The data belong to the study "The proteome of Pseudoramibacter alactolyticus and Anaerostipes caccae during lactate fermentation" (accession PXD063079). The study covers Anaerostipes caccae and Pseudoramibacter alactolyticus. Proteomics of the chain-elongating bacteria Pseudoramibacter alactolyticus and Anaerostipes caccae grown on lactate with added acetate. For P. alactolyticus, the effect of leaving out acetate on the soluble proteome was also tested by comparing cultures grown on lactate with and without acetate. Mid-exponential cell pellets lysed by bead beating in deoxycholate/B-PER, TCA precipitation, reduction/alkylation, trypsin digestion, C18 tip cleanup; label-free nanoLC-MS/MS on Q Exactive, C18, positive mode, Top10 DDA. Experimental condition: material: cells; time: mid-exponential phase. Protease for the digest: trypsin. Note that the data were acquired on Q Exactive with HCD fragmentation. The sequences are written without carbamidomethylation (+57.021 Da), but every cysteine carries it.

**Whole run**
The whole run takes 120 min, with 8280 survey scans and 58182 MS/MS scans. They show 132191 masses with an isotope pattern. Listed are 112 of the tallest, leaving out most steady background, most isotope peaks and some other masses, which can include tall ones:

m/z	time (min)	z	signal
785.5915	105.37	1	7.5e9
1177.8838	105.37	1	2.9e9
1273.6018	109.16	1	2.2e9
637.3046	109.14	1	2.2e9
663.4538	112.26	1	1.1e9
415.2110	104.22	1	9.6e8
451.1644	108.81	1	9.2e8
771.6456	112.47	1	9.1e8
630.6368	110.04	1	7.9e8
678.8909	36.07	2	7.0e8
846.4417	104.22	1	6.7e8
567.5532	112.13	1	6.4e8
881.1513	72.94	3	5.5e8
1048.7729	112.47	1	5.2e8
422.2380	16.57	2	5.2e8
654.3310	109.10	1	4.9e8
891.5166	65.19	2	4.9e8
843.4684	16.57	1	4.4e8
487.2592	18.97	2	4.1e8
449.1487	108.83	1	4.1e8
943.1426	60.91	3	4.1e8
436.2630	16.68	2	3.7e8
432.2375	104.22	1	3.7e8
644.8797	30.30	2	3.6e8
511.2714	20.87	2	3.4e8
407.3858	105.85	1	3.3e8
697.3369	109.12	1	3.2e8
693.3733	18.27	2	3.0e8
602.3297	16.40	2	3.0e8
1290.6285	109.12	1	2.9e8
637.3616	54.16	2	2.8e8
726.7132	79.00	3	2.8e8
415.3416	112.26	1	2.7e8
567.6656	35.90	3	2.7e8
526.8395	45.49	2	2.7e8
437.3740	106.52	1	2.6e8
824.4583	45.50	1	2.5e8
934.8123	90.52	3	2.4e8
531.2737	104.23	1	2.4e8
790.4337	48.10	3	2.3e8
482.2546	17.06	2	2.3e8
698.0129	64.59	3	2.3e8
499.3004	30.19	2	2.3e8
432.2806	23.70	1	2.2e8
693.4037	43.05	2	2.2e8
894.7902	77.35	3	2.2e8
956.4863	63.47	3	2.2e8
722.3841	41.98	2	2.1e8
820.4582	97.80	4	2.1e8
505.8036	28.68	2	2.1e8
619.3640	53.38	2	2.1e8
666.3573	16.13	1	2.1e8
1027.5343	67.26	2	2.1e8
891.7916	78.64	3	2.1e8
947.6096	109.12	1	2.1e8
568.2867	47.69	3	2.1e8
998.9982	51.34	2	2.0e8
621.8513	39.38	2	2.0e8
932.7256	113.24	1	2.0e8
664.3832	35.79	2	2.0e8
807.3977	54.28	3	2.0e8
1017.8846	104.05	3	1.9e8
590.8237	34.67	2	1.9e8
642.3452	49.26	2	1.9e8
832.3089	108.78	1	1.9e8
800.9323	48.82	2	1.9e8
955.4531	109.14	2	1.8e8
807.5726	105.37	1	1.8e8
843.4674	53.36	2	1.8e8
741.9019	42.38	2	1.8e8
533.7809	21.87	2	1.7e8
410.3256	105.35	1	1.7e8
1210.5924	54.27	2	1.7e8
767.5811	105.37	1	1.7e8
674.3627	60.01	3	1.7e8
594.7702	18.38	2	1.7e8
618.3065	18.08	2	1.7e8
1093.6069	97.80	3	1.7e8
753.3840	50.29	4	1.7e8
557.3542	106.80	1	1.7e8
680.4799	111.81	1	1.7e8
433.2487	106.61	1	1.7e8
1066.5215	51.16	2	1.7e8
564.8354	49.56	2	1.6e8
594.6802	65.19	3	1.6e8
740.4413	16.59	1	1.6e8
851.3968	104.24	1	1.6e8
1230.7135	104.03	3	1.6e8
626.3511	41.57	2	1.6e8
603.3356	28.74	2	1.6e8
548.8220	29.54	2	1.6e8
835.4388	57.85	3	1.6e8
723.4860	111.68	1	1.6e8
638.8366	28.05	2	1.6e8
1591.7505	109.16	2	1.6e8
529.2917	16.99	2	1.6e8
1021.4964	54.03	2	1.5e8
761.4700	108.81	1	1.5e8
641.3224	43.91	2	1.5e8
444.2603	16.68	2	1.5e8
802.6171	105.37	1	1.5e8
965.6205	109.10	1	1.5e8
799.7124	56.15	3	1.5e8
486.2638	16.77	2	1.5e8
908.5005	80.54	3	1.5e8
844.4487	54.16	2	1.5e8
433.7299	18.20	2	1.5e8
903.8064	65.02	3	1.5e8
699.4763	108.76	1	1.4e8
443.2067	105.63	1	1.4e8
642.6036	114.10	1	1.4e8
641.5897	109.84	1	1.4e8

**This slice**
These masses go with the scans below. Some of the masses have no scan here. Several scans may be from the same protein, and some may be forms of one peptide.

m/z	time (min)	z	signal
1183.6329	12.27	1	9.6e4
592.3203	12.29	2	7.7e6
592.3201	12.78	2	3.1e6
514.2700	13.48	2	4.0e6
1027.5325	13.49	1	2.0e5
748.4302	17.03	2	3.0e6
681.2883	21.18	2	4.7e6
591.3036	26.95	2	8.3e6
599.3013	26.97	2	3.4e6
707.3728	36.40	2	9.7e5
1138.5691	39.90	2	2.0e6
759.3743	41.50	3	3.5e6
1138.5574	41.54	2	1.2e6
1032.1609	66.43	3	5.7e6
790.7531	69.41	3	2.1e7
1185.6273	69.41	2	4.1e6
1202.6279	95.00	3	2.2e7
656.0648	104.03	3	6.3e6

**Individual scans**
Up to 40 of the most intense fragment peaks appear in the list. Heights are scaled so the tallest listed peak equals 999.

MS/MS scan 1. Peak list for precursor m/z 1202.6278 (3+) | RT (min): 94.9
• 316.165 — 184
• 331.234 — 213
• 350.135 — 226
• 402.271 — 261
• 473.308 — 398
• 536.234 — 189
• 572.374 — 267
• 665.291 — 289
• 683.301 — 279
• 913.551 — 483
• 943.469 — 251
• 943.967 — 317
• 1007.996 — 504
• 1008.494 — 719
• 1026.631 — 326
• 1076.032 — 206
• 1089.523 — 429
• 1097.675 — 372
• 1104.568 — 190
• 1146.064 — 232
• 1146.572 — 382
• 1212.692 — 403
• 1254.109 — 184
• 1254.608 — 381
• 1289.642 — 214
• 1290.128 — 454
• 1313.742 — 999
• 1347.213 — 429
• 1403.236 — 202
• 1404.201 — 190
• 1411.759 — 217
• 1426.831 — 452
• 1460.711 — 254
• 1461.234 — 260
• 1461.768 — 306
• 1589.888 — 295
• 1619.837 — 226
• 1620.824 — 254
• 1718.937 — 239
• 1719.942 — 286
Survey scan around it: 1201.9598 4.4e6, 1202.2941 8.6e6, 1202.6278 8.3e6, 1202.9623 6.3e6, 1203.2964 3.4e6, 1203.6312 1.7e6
Matches:
1) VSFSDFVEPVKAALEHEEYITDAINNIVAAAIK at M+2 [very strong, 99%]
Peak identities:
• 316.165 — 184 = b3-H2O
• 331.234 — 213 = y3
• 350.135 — 226 = internal FSD
• 402.271 — 261 = y4
• 473.308 — 398 = y5
• 536.234 — 189 = b5
• 572.374 — 267 = y6
• 665.291 — 289 = b6-H2O
• 683.301 — 279 = b6
• 913.551 — 483 = y9
• 943.469 — 251 = b17++
• 943.967 — 317 = b17++ 13C
• 1007.996 — 504 = b18++
• 1008.494 — 719 = b18++ 13C
• 1026.631 — 326 = y10
• 1076.032 — 206 = none
• 1089.523 — 429 = b19++
• 1097.675 — 372 = y11
• 1104.568 — 190 = none
• 1146.064 — 232 = b20++
• 1146.572 — 382 = b20++ 13C
• 1212.692 — 403 = y12
• 1254.109 — 184 = b22++
• 1254.608 — 381 = b22++ 13C
• 1289.642 — 214 = b23++
• 1290.128 — 454 = none
• 1313.742 — 999 = y13
• 1347.213 — 429 = y25++
• 1403.236 — 202 = y26-NH3++
• 1404.201 — 190 = none
• 1411.759 — 217 = y26++
• 1426.831 — 452 = y14
• 1460.711 — 254 = none
• 1461.234 — 260 = none
• 1461.768 — 306 = none
• 1589.888 — 295 = y15
• 1619.837 — 226 = b15
• 1620.824 — 254 = none
• 1718.937 — 239 = y16
• 1719.942 — 286 = y16 13C

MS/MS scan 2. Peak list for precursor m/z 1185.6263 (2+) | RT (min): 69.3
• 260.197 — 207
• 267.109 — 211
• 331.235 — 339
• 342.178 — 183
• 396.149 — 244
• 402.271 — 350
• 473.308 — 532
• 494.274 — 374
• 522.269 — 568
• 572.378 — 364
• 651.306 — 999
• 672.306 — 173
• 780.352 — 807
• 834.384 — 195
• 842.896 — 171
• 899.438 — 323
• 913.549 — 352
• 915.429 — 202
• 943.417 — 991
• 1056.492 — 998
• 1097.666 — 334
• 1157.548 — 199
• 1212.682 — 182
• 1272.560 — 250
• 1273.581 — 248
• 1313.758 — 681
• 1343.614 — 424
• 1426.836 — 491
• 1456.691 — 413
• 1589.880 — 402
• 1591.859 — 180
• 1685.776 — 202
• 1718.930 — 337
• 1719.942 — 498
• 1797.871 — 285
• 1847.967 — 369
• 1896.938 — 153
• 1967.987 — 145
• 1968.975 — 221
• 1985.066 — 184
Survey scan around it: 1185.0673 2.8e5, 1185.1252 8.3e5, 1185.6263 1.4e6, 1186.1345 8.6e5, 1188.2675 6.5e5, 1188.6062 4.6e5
Matches:
1) AALEHEEYITDAINNIVAAAIK at M+1 [very strong, 99%]
Peak identities:
• 260.197 — 207 = y2
• 267.109 — 211 = internal EH
• 331.235 — 339 = y3
• 342.178 — 183 = internal INN
• 396.149 — 244 = internal EHE
• 402.271 — 350 = y4
• 473.308 — 532 = y5
• 494.274 — 374 = a5
• 522.269 — 568 = b5
• 572.378 — 364 = y6
• 651.306 — 999 = b6
• 672.306 — 173 = b12++
• 780.352 — 807 = b7
• 834.384 — 195 = b15-NH3++
• 842.896 — 171 = b15++
• 899.438 — 323 = b16++
• 913.549 — 352 = y9
• 915.429 — 202 = none
• 943.417 — 991 = b8
• 1056.492 — 998 = b9
• 1097.666 — 334 = y11
• 1157.548 — 199 = b10
• 1212.682 — 182 = y12
• 1272.560 — 250 = b11
• 1273.581 — 248 = none
• 1313.758 — 681 = y13
• 1343.614 — 424 = b12
• 1426.836 — 491 = y14
• 1456.691 — 413 = b13
• 1589.880 — 402 = y15
• 1591.859 — 180 = none
• 1685.776 — 202 = none
• 1718.930 — 337 = y16
• 1719.942 — 498 = y16 13C
• 1797.871 — 285 = b16
• 1847.967 — 369 = y17
• 1896.938 — 153 = b17
• 1967.987 — 145 = b18
• 1968.975 — 221 = b18 13C
• 1985.066 — 184 = y18

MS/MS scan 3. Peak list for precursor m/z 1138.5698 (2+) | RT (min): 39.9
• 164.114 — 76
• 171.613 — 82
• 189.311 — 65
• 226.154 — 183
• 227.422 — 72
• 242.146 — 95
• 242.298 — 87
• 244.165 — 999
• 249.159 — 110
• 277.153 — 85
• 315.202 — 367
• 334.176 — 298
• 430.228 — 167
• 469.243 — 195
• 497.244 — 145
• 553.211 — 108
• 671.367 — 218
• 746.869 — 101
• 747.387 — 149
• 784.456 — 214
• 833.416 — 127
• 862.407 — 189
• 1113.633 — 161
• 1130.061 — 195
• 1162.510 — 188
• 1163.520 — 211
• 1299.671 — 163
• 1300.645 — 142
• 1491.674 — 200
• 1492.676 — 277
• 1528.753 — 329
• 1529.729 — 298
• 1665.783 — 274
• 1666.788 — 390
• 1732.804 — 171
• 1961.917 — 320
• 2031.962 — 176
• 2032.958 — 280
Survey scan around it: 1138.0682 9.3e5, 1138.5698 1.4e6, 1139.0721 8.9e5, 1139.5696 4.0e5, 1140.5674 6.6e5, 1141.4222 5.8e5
Matches:
1) IYGYLHDNGETVELGALDAPK at M+1 [very strong, 99%]
Peak identities:
• 164.114 — 76 = none
• 171.613 — 82 = none
• 189.311 — 65 = none
• 226.154 — 183 = y2-H2O
• 227.422 — 72 = none
• 242.146 — 95 = none
• 242.298 — 87 = none
• 244.165 — 999 = y2
• 249.159 — 110 = a2
• 277.153 — 85 = b2
• 315.202 — 367 = y3
• 334.176 — 298 = b3
• 430.228 — 167 = y4
• 469.243 — 195 = a4
• 497.244 — 145 = b4
• 553.211 — 108 = none
• 671.367 — 218 = y7
• 746.869 — 101 = none
• 747.387 — 149 = b6
• 784.456 — 214 = y8
• 833.416 — 127 = y16++
• 862.407 — 189 = b7
• 1113.633 — 161 = y11
• 1130.061 — 195 = none
• 1162.510 — 188 = b10
• 1163.520 — 211 = b10 13C
• 1299.671 — 163 = y13
• 1300.645 — 142 = none
• 1491.674 — 200 = b13
• 1492.676 — 277 = b13 13C
• 1528.753 — 329 = y15
• 1529.729 — 298 = none
• 1665.783 — 274 = y16
• 1666.788 — 390 = y16 13C
• 1732.804 — 171 = b16
• 1961.917 — 320 = none
• 2031.962 — 176 = b19
• 2032.958 — 280 = b19 13C

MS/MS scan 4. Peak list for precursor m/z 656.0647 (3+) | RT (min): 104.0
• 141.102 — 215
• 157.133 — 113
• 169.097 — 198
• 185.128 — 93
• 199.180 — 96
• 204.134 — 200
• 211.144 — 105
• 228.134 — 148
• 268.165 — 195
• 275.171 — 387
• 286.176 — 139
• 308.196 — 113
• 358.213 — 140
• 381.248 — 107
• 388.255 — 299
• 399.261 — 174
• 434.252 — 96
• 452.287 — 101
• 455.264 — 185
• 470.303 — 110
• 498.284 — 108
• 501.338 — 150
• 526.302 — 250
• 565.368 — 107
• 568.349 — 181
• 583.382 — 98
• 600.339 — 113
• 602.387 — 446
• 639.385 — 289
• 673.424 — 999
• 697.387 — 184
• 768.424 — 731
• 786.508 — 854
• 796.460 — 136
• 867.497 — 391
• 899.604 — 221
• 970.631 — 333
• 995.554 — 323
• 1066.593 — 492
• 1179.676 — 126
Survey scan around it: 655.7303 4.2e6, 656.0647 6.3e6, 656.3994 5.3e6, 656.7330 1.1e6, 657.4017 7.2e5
Matches:
1) APPLFIEVQAILATLLAGK at M+1 [very strong, 98%]
Peak identities:
• 141.102 — 215 = a2
• 157.133 — 113 = internal AI-CO
• 169.097 — 198 = b2
• 185.128 — 93 = internal AI
• 199.180 — 96 = none
• 204.134 — 200 = y2
• 211.144 — 105 = internal PL
• 228.134 — 148 = internal VQ
• 268.165 — 195 = internal LAT-H2O
• 275.171 — 387 = y3
• 286.176 — 139 = internal LAT
• 308.196 — 113 = internal PPL
• 358.213 — 140 = internal PLF
• 381.248 — 107 = none
• 388.255 — 299 = y4
• 399.261 — 174 = internal ILAT
• 434.252 — 96 = none
• 452.287 — 101 = none
• 455.264 — 185 = internal PPLF
• 470.303 — 110 = none
• 498.284 — 108 = none
• 501.338 — 150 = y5
• 526.302 — 250 = b5
• 565.368 — 107 = none
• 568.349 — 181 = internal PPLFI
• 583.382 — 98 = none
• 600.339 — 113 = internal PLFIE
• 602.387 — 446 = y6
• 639.385 — 289 = b6
• 673.424 — 999 = y7
• 697.387 — 184 = internal PPLFIE
• 768.424 — 731 = b7
• 786.508 — 854 = y8
• 796.460 — 136 = none
• 867.497 — 391 = b8
• 899.604 — 221 = none
• 970.631 — 333 = y10
• 995.554 — 323 = b9
• 1066.593 — 492 = b10
• 1179.676 — 126 = b11

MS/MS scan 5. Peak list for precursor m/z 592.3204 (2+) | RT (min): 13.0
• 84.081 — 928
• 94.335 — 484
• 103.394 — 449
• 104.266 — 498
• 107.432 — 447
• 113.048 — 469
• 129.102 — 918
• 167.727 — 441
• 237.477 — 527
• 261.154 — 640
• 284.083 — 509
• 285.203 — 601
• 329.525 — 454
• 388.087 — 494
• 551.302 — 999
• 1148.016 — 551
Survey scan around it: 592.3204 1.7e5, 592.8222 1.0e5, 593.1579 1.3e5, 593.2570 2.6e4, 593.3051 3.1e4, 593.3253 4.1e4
Matches:
1) RKHEPFQNK [strong, 90%]
Peak identities:
• 84.081 — 928 = imm(K-NH3)
• 94.335 — 484 = none
• 103.394 — 449 = none
• 104.266 — 498 = none
• 107.432 — 447 = none
• 113.048 — 469 = none
• 129.102 — 918 = y1-H2O
• 167.727 — 441 = none
• 237.477 — 527 = none
• 261.154 — 640 = y2
• 284.083 — 509 = none
• 285.203 — 601 = b2
• 329.525 — 454 = none
• 388.087 — 494 = none
• 551.302 — 999 = b4
• 1148.016 — 551 = none

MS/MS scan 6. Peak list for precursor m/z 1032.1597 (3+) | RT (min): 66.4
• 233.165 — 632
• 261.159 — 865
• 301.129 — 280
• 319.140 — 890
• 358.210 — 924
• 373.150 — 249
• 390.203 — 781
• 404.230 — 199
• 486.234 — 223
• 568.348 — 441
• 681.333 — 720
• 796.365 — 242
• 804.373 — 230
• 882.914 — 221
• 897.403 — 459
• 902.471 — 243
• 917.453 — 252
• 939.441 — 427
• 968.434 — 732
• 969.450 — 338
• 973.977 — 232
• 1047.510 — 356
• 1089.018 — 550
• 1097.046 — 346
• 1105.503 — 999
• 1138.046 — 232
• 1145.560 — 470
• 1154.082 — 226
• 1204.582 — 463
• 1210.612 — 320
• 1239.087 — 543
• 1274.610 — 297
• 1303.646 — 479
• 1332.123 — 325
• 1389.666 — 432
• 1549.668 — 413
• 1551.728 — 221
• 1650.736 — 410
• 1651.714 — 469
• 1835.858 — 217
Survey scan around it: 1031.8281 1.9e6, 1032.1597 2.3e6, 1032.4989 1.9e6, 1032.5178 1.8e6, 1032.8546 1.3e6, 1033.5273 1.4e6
Matches:
1) FGNIDAWLLWNLTCGQVHATDYSNAAR at M+1 [strong, 90%]
2) FGNIDAWLLWN[Deamidated]LTCGQVHATDYSNAAR [very weak, 10%]
Peak identities (top candidate):
• 233.165 — 632 = none
• 261.159 — 865 = none
• 301.129 — 280 = b3-H2O
• 319.140 — 890 = b3
• 358.210 — 924 = none
• 373.150 — 249 = internal DAW
• 390.203 — 781 = none
• 404.230 — 199 = none
• 486.234 — 223 = internal IDAW
• 568.348 — 441 = none
• 681.333 — 720 = y6
• 796.365 — 242 = y7
• 804.373 — 230 = b7
• 882.914 — 221 = none
• 897.403 — 459 = y8
• 902.471 — 243 = none
• 917.453 — 252 = b8
• 939.441 — 427 = y17++
• 968.434 — 732 = y9
• 969.450 — 338 = none
• 973.977 — 232 = none
• 1047.510 — 356 = none
• 1089.018 — 550 = y19++
• 1097.046 — 346 = none
• 1105.503 — 999 = y10
• 1138.046 — 232 = none
• 1145.560 — 470 = y20++
• 1154.082 — 226 = none
• 1204.582 — 463 = y11
• 1210.612 — 320 = none
• 1239.087 — 543 = none
• 1274.610 — 297 = none
• 1303.646 — 479 = none
• 1332.123 — 325 = b23++
• 1389.666 — 432 = y13
• 1549.668 — 413 = y14
• 1551.728 — 221 = none
• 1650.736 — 410 = y15
• 1651.714 — 469 = none
• 1835.858 — 217 = none

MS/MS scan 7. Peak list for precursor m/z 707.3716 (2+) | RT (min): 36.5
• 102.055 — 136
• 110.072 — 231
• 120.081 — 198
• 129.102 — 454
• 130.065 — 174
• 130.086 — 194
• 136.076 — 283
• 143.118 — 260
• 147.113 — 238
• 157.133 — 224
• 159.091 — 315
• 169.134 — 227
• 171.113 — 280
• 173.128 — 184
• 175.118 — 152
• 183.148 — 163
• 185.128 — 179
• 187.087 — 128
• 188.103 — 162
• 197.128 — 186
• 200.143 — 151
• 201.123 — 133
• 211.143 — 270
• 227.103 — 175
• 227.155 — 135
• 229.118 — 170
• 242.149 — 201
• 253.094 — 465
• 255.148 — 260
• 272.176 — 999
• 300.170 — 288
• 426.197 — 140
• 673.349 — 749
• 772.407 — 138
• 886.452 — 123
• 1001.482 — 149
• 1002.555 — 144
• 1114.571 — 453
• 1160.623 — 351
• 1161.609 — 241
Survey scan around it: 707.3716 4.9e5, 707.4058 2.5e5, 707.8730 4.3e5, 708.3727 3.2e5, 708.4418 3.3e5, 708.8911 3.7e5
Matches:
1) WILDNVPEAQTK [strong, 95%]
Peak identities:
• 102.055 — 136 = imm(E)
• 110.072 — 231 = none
• 120.081 — 198 = none
• 129.102 — 454 = y1-H2O
• 130.065 — 174 = none
• 130.086 — 194 = y1-NH3
• 136.076 — 283 = none
• 143.118 — 260 = none
• 147.113 — 238 = y1
• 157.133 — 224 = none
• 159.091 — 315 = imm(W)
• 169.134 — 227 = none
• 171.113 — 280 = none
• 173.128 — 184 = none
• 175.118 — 152 = none
• 183.148 — 163 = none
• 185.128 — 179 = none
• 187.087 — 128 = none
• 188.103 — 162 = none
• 197.128 — 186 = none
• 200.143 — 151 = none
• 201.123 — 133 = none
• 211.143 — 270 = none
• 227.103 — 175 = none
• 227.155 — 135 = none
• 229.118 — 170 = none
• 242.149 — 201 = none
• 253.094 — 465 = none
• 255.148 — 260 = none
• 272.176 — 999 = a2
• 300.170 — 288 = b2
• 426.197 — 140 = internal DNVP
• 673.349 — 749 = y6
• 772.407 — 138 = y7
• 886.452 — 123 = y8
• 1001.482 — 149 = y9
• 1002.555 — 144 = none
• 1114.571 — 453 = y10
• 1160.623 — 351 = none
• 1161.609 — 241 = none

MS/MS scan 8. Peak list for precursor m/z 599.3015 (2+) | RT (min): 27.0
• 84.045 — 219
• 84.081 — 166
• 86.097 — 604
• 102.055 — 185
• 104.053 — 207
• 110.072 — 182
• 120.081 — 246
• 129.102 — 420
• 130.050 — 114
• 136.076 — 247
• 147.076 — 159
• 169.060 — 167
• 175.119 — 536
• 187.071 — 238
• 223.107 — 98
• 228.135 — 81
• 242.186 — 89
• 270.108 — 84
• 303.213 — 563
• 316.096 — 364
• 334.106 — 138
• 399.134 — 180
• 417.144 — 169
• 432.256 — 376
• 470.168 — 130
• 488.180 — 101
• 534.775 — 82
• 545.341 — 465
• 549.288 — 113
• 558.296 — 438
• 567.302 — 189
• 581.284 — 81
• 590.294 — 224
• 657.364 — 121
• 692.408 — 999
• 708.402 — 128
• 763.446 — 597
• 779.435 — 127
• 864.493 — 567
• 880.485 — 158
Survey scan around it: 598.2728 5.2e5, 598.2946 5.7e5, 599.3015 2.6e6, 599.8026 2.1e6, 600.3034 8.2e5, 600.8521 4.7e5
Matches:
1) EGM[Oxidation]TAFLEKR [very strong, 99%]
Peak identities:
• 84.045 — 219 = imm(E-H2O)
• 84.081 — 166 = imm(K-NH3)
• 86.097 — 604 = imm(L/I)
• 102.055 — 185 = a1
• 104.053 — 207 = imm(M)
• 110.072 — 182 = none
• 120.081 — 246 = imm(F)
• 129.102 — 420 = none
• 130.050 — 114 = none
• 136.076 — 247 = none
• 147.076 — 159 = none
• 169.060 — 167 = b2-H2O
• 175.119 — 536 = y1
• 187.071 — 238 = b2
• 223.107 — 98 = none
• 228.135 — 81 = none
• 242.186 — 89 = none
• 270.108 — 84 = b3-CH4SO
• 303.213 — 563 = y2
• 316.096 — 364 = b3-H2O
• 334.106 — 138 = b3
• 399.134 — 180 = none
• 417.144 — 169 = b4-H2O
• 432.256 — 376 = y3
• 470.168 — 130 = none
• 488.180 — 101 = b5-H2O
• 534.775 — 82 = y9++
• 545.341 — 465 = y4
• 549.288 — 113 = none
• 558.296 — 438 = none
• 567.302 — 189 = precursor-CH4SO++
• 581.284 — 81 = none
• 590.294 — 224 = precursor-H2O++
• 657.364 — 121 = none
• 692.408 — 999 = y5
• 708.402 — 128 = none
• 763.446 — 597 = y6
• 779.435 — 127 = none
• 864.493 — 567 = y7
• 880.485 — 158 = none

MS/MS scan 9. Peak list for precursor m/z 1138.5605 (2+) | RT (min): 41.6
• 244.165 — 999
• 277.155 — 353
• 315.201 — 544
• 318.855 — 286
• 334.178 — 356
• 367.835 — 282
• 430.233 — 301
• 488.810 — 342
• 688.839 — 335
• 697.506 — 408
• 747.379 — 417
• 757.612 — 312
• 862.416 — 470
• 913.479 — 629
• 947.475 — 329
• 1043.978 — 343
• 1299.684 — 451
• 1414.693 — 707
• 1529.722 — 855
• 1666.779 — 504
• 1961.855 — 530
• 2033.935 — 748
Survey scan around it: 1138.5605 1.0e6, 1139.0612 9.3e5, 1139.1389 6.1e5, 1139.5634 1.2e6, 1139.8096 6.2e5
Matches:
1) IYGYLHDN[Deamidated]GETVELGALDAPK [strong, 85%]
Peak identities:
• 244.165 — 999 = y2
• 277.155 — 353 = b2
• 315.201 — 544 = y3
• 318.855 — 286 = none
• 334.178 — 356 = b3
• 367.835 — 282 = none
• 430.233 — 301 = y4
• 488.810 — 342 = none
• 688.839 — 335 = none
• 697.506 — 408 = none
• 747.379 — 417 = b6
• 757.612 — 312 = none
• 862.416 — 470 = b7
• 913.479 — 629 = none
• 947.475 — 329 = none
• 1043.978 — 343 = none
• 1299.684 — 451 = y13
• 1414.693 — 707 = y14
• 1529.722 — 855 = y15
• 1666.779 — 504 = y16
• 1961.855 — 530 = none
• 2033.935 — 748 = none

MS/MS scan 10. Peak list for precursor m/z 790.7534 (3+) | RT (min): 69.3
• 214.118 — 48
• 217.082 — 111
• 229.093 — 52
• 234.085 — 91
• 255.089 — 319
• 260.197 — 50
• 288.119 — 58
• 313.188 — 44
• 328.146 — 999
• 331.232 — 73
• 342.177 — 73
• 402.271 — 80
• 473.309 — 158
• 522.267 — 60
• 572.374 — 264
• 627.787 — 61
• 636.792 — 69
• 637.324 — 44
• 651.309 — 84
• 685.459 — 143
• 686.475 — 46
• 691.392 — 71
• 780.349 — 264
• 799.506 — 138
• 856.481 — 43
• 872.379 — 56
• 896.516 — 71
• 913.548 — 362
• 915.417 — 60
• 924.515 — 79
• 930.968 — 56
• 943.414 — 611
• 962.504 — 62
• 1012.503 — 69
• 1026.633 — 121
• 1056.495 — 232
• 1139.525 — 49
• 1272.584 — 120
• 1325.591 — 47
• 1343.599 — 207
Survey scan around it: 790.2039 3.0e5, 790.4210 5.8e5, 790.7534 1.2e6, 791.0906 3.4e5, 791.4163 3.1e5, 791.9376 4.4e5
Matches:
1) AALEHEEYITDAINNIVAAAIK at M+1 [very strong, 99%]
Peak identities:
• 214.118 — 48 = internal AAA
• 217.082 — 111 = internal TD
• 229.093 — 52 = internal NN
• 234.085 — 91 = none
• 255.089 — 319 = none
• 260.197 — 50 = y2
• 288.119 — 58 = internal TDA
• 313.188 — 44 = internal VAAA
• 328.146 — 999 = none
• 331.232 — 73 = y3
• 342.177 — 73 = internal INN
• 402.271 — 80 = y4
• 473.309 — 158 = y5
• 522.267 — 60 = b5
• 572.374 — 264 = y6
• 627.787 — 61 = b11-H2O++
• 636.792 — 69 = b11++
• 637.324 — 44 = none
• 651.309 — 84 = b6
• 685.459 — 143 = y7
• 686.475 — 46 = none
• 691.392 — 71 = none
• 780.349 — 264 = b7
• 799.506 — 138 = y8
• 856.481 — 43 = none
• 872.379 — 56 = none
• 896.516 — 71 = y9-NH3
• 913.548 — 362 = y9
• 915.417 — 60 = a8
• 924.515 — 79 = none
• 930.968 — 56 = none
• 943.414 — 611 = b8
• 962.504 — 62 = none
• 1012.503 — 69 = none
• 1026.633 — 121 = y10
• 1056.495 — 232 = b9
• 1139.525 — 49 = b10-H2O
• 1272.584 — 120 = b11
• 1325.591 — 47 = b12-H2O
• 1343.599 — 207 = b12

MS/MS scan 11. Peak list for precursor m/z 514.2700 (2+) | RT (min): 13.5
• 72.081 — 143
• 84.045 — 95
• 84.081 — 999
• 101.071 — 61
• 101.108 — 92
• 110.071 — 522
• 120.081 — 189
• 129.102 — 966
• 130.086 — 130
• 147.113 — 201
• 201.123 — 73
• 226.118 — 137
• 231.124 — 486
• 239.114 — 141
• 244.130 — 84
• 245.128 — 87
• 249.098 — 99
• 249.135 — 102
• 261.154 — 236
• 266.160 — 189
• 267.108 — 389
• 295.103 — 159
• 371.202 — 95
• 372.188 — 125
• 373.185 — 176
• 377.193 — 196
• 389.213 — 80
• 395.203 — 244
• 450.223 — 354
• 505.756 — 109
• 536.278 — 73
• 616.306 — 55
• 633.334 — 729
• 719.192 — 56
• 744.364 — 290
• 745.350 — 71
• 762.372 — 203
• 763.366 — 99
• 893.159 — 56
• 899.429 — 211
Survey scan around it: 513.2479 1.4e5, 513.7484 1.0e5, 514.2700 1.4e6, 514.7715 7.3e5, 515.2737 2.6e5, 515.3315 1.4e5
Matches:
1) KHEPFQNK [very strong, 99%]
Peak identities:
• 72.081 — 143 = none
• 84.045 — 95 = imm(E-H2O)
• 84.081 — 999 = imm(K-NH3)
• 101.071 — 61 = imm(Q)
• 101.108 — 92 = a1
• 110.071 — 522 = imm(H)
• 120.081 — 189 = imm(F)
• 129.102 — 966 = y1-H2O
• 130.086 — 130 = y1-NH3
• 147.113 — 201 = y1
• 201.123 — 73 = none
• 226.118 — 137 = none
• 231.124 — 486 = none
• 239.114 — 141 = internal HE-CO
• 244.130 — 84 = y2-NH3
• 245.128 — 87 = internal PF
• 249.098 — 99 = internal HE-H2O
• 249.135 — 102 = b2-NH3
• 261.154 — 236 = y2
• 266.160 — 189 = b2
• 267.108 — 389 = internal HE
• 295.103 — 159 = none
• 371.202 — 95 = y3-H2O
• 372.188 — 125 = y3-NH3
• 373.185 — 176 = internal PFQ
• 377.193 — 196 = b3-H2O
• 389.213 — 80 = y3
• 395.203 — 244 = b3
• 450.223 — 354 = y7++
• 505.756 — 109 = precursor-NH3++
• 536.278 — 73 = y4
• 616.306 — 55 = y5-NH3
• 633.334 — 729 = y5
• 719.192 — 56 = none
• 744.364 — 290 = y6-H2O
• 745.350 — 71 = y6-NH3
• 762.372 — 203 = y6
• 763.366 — 99 = none
• 893.159 — 56 = none
• 899.429 — 211 = y7

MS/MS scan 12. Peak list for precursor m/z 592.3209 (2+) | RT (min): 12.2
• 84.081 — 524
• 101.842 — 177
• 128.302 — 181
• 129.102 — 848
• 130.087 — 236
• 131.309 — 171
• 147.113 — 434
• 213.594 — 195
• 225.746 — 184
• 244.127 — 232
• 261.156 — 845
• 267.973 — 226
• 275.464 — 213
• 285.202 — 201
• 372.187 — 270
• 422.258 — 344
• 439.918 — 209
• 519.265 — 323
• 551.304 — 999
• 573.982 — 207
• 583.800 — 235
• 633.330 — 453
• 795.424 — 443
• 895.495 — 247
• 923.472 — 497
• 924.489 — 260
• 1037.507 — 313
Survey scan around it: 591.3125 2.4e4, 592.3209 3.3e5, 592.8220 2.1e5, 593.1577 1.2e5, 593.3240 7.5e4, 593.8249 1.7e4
Same precursor as scan 5. Shared peaks include scan 5's b2, b4 and y2.
Matches:
1) RKHEPFQNK [very strong, 99%]
Peak identities:
• 84.081 — 524 = imm(K-NH3)
• 101.842 — 177 = none
• 128.302 — 181 = none
• 129.102 — 848 = y1-H2O
• 130.087 — 236 = y1-NH3
• 131.309 — 171 = none
• 147.113 — 434 = y1
• 213.594 — 195 = none
• 225.746 — 184 = none
• 244.127 — 232 = y2-NH3
• 261.156 — 845 = y2
• 267.973 — 226 = none
• 275.464 — 213 = none
• 285.202 — 201 = b2
• 372.187 — 270 = y3-NH3
• 422.258 — 344 = b3
• 439.918 — 209 = none
• 519.265 — 323 = b8++
• 551.304 — 999 = b4
• 573.982 — 207 = none
• 583.800 — 235 = precursor-NH3++
• 633.330 — 453 = y5
• 795.424 — 443 = b6
• 895.495 — 247 = none
• 923.472 — 497 = b7
• 924.489 — 260 = none
• 1037.507 — 313 = b8

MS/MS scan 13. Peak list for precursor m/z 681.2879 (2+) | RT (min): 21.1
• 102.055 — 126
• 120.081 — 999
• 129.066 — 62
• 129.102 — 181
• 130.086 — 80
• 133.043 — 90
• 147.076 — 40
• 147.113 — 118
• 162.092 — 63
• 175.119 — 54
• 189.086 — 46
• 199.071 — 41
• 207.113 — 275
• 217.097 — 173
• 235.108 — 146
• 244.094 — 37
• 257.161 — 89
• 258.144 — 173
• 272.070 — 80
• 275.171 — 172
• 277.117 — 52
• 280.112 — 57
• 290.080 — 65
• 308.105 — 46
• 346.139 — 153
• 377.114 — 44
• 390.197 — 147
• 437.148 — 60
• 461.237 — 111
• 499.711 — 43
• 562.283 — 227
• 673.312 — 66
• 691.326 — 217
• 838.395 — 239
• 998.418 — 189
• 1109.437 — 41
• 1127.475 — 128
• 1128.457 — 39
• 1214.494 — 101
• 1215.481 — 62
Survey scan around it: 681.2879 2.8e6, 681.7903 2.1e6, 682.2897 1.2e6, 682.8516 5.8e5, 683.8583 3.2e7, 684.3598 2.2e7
Matches:
1) FSECFETADQK [very strong, 99%]
Peak identities:
• 102.055 — 126 = imm(E)
• 120.081 — 999 = imm(F)
• 129.066 — 62 = none
• 129.102 — 181 = y1-H2O
• 130.086 — 80 = y1-NH3
• 133.043 — 90 = imm(C(cam))
• 147.076 — 40 = none
• 147.113 — 118 = y1
• 162.092 — 63 = none
• 175.119 — 54 = none
• 189.086 — 46 = none
• 199.071 — 41 = none
• 207.113 — 275 = a2
• 217.097 — 173 = b2-H2O
• 235.108 — 146 = b2
• 244.094 — 37 = internal DQ
• 257.161 — 89 = y2-H2O
• 258.144 — 173 = y2-NH3
• 272.070 — 80 = internal EC-H2O
• 275.171 — 172 = y2
• 277.117 — 52 = internal FE
• 280.112 — 57 = internal CF-CO
• 290.080 — 65 = internal EC
• 308.105 — 46 = internal CF
• 346.139 — 153 = b3-H2O
• 377.114 — 44 = internal SEC
• 390.197 — 147 = y3
• 437.148 — 60 = internal ECF
• 461.237 — 111 = y4
• 499.711 — 43 = y8++
• 562.283 — 227 = y5
• 673.312 — 66 = y6-H2O
• 691.326 — 217 = y6
• 838.395 — 239 = y7
• 998.418 — 189 = y8
• 1109.437 — 41 = none
• 1127.475 — 128 = y9
• 1128.457 — 39 = none
• 1214.494 — 101 = y10
• 1215.481 — 62 = none

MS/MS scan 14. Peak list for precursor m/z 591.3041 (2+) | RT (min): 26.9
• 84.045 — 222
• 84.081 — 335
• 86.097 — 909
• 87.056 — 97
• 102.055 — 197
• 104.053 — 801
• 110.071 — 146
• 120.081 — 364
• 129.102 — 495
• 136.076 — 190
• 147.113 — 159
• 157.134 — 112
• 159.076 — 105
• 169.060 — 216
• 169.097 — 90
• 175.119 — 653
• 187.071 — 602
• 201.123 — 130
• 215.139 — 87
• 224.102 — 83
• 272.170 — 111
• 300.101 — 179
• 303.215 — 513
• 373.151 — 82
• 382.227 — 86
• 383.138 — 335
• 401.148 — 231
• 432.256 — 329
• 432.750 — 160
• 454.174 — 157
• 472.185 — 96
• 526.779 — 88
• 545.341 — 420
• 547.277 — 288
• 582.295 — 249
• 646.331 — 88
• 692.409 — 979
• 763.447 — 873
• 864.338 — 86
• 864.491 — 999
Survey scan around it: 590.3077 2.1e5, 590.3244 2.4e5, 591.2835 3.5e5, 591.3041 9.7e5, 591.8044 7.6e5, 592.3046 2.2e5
Against scan 8, this peptide measures about 15.99 Da lighter. Shared peaks include scan 8's b2, y1, y2, y3, y4, y5, y6 and y7. Moved by the same mass, divided by the ion's charge: that scan's y9++ to 526.779.
Matches:
1) EGMTAFLEKR [very strong, 99%]
Peak identities:
• 84.045 — 222 = imm(E-H2O)
• 84.081 — 335 = imm(K-NH3)
• 86.097 — 909 = imm(L/I)
• 87.056 — 97 = none
• 102.055 — 197 = a1
• 104.053 — 801 = imm(M)
• 110.071 — 146 = none
• 120.081 — 364 = imm(F)
• 129.102 — 495 = none
• 136.076 — 190 = none
• 147.113 — 159 = none
• 157.134 — 112 = none
• 159.076 — 105 = a2
• 169.060 — 216 = b2-H2O
• 169.097 — 90 = none
• 175.119 — 653 = y1
• 187.071 — 602 = b2
• 201.123 — 130 = none
• 215.139 — 87 = none
• 224.102 — 83 = none
• 272.170 — 111 = none
• 300.101 — 179 = b3-H2O
• 303.215 — 513 = y2
• 373.151 — 82 = none
• 382.227 — 86 = y6++
• 383.138 — 335 = none
• 401.148 — 231 = b4-H2O
• 432.256 — 329 = y3
• 432.750 — 160 = y7++
• 454.174 — 157 = none
• 472.185 — 96 = b5-H2O
• 526.779 — 88 = y9++
• 545.341 — 420 = y4
• 547.277 — 288 = none
• 582.295 — 249 = precursor-H2O++
• 646.331 — 88 = none
• 692.409 — 979 = y5
• 763.447 — 873 = y6
• 864.338 — 86 = none
• 864.491 — 999 = y7

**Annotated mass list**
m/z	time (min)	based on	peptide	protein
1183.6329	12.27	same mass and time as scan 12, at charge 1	RKHEPFQNK	crt
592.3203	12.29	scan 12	RKHEPFQNK	crt
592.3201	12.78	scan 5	RKHEPFQNK	crt
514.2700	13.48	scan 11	KHEPFQNK	crt
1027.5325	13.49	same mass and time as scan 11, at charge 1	KHEPFQNK	crt
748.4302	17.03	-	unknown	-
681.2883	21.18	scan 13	FSECFETADQK	crt
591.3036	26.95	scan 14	EGMTAFLEKR	crt
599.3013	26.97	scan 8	EGM[Oxidation]TAFLEKR	crt
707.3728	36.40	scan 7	WILDNVPEAQTK	glpK
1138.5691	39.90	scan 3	IYGYLHDNGETVELGALDAPK at M+1	Ferritin (E6MHZ8)
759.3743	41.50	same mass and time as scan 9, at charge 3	IYGYLHDN[Deamidated]GETVELGALDAPK	Ferritin (E6MHZ8)
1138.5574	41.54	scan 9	IYGYLHDN[Deamidated]GETVELGALDAPK	Ferritin (E6MHZ8)
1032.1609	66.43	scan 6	FGNIDAWLLWNLTCGQVHATDYSNAAR at M+1	glpK
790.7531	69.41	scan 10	AALEHEEYITDAINNIVAAAIK at M+1	Ferritin (E6MHZ8)
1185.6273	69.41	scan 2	AALEHEEYITDAINNIVAAAIK at M+1	Ferritin (E6MHZ8)
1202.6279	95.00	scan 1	VSFSDFVEPVKAALEHEEYITDAINNIVAAAIK at M+2	Ferritin (E6MHZ8)
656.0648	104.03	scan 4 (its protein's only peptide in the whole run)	APPLFIEVQAILATLLAGK at M+1	Lipid kinase, YegS/Rv2252/BmrU family (E6MJR9) (rests on one peptide)

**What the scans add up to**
- Scans 1, 2, 3, 9 and 10: 3 peptides of Ferritin (HMP0721_1703, E6MHZ8). These scans cover residues 56-109 of its 162 residues.
- Scans 5, 8, 11, 12, 13 and 14: 4 peptides of short-chain-enoyl-CoA hydratase (crt, E6MHW1). These scans cover residues 230-258 of its 258 residues.
- Scans 6 and 7: 2 peptides of glycerol kinase (glpK, E6MG55). These scans cover residues 147-158 and 166-192 of its 501 residues.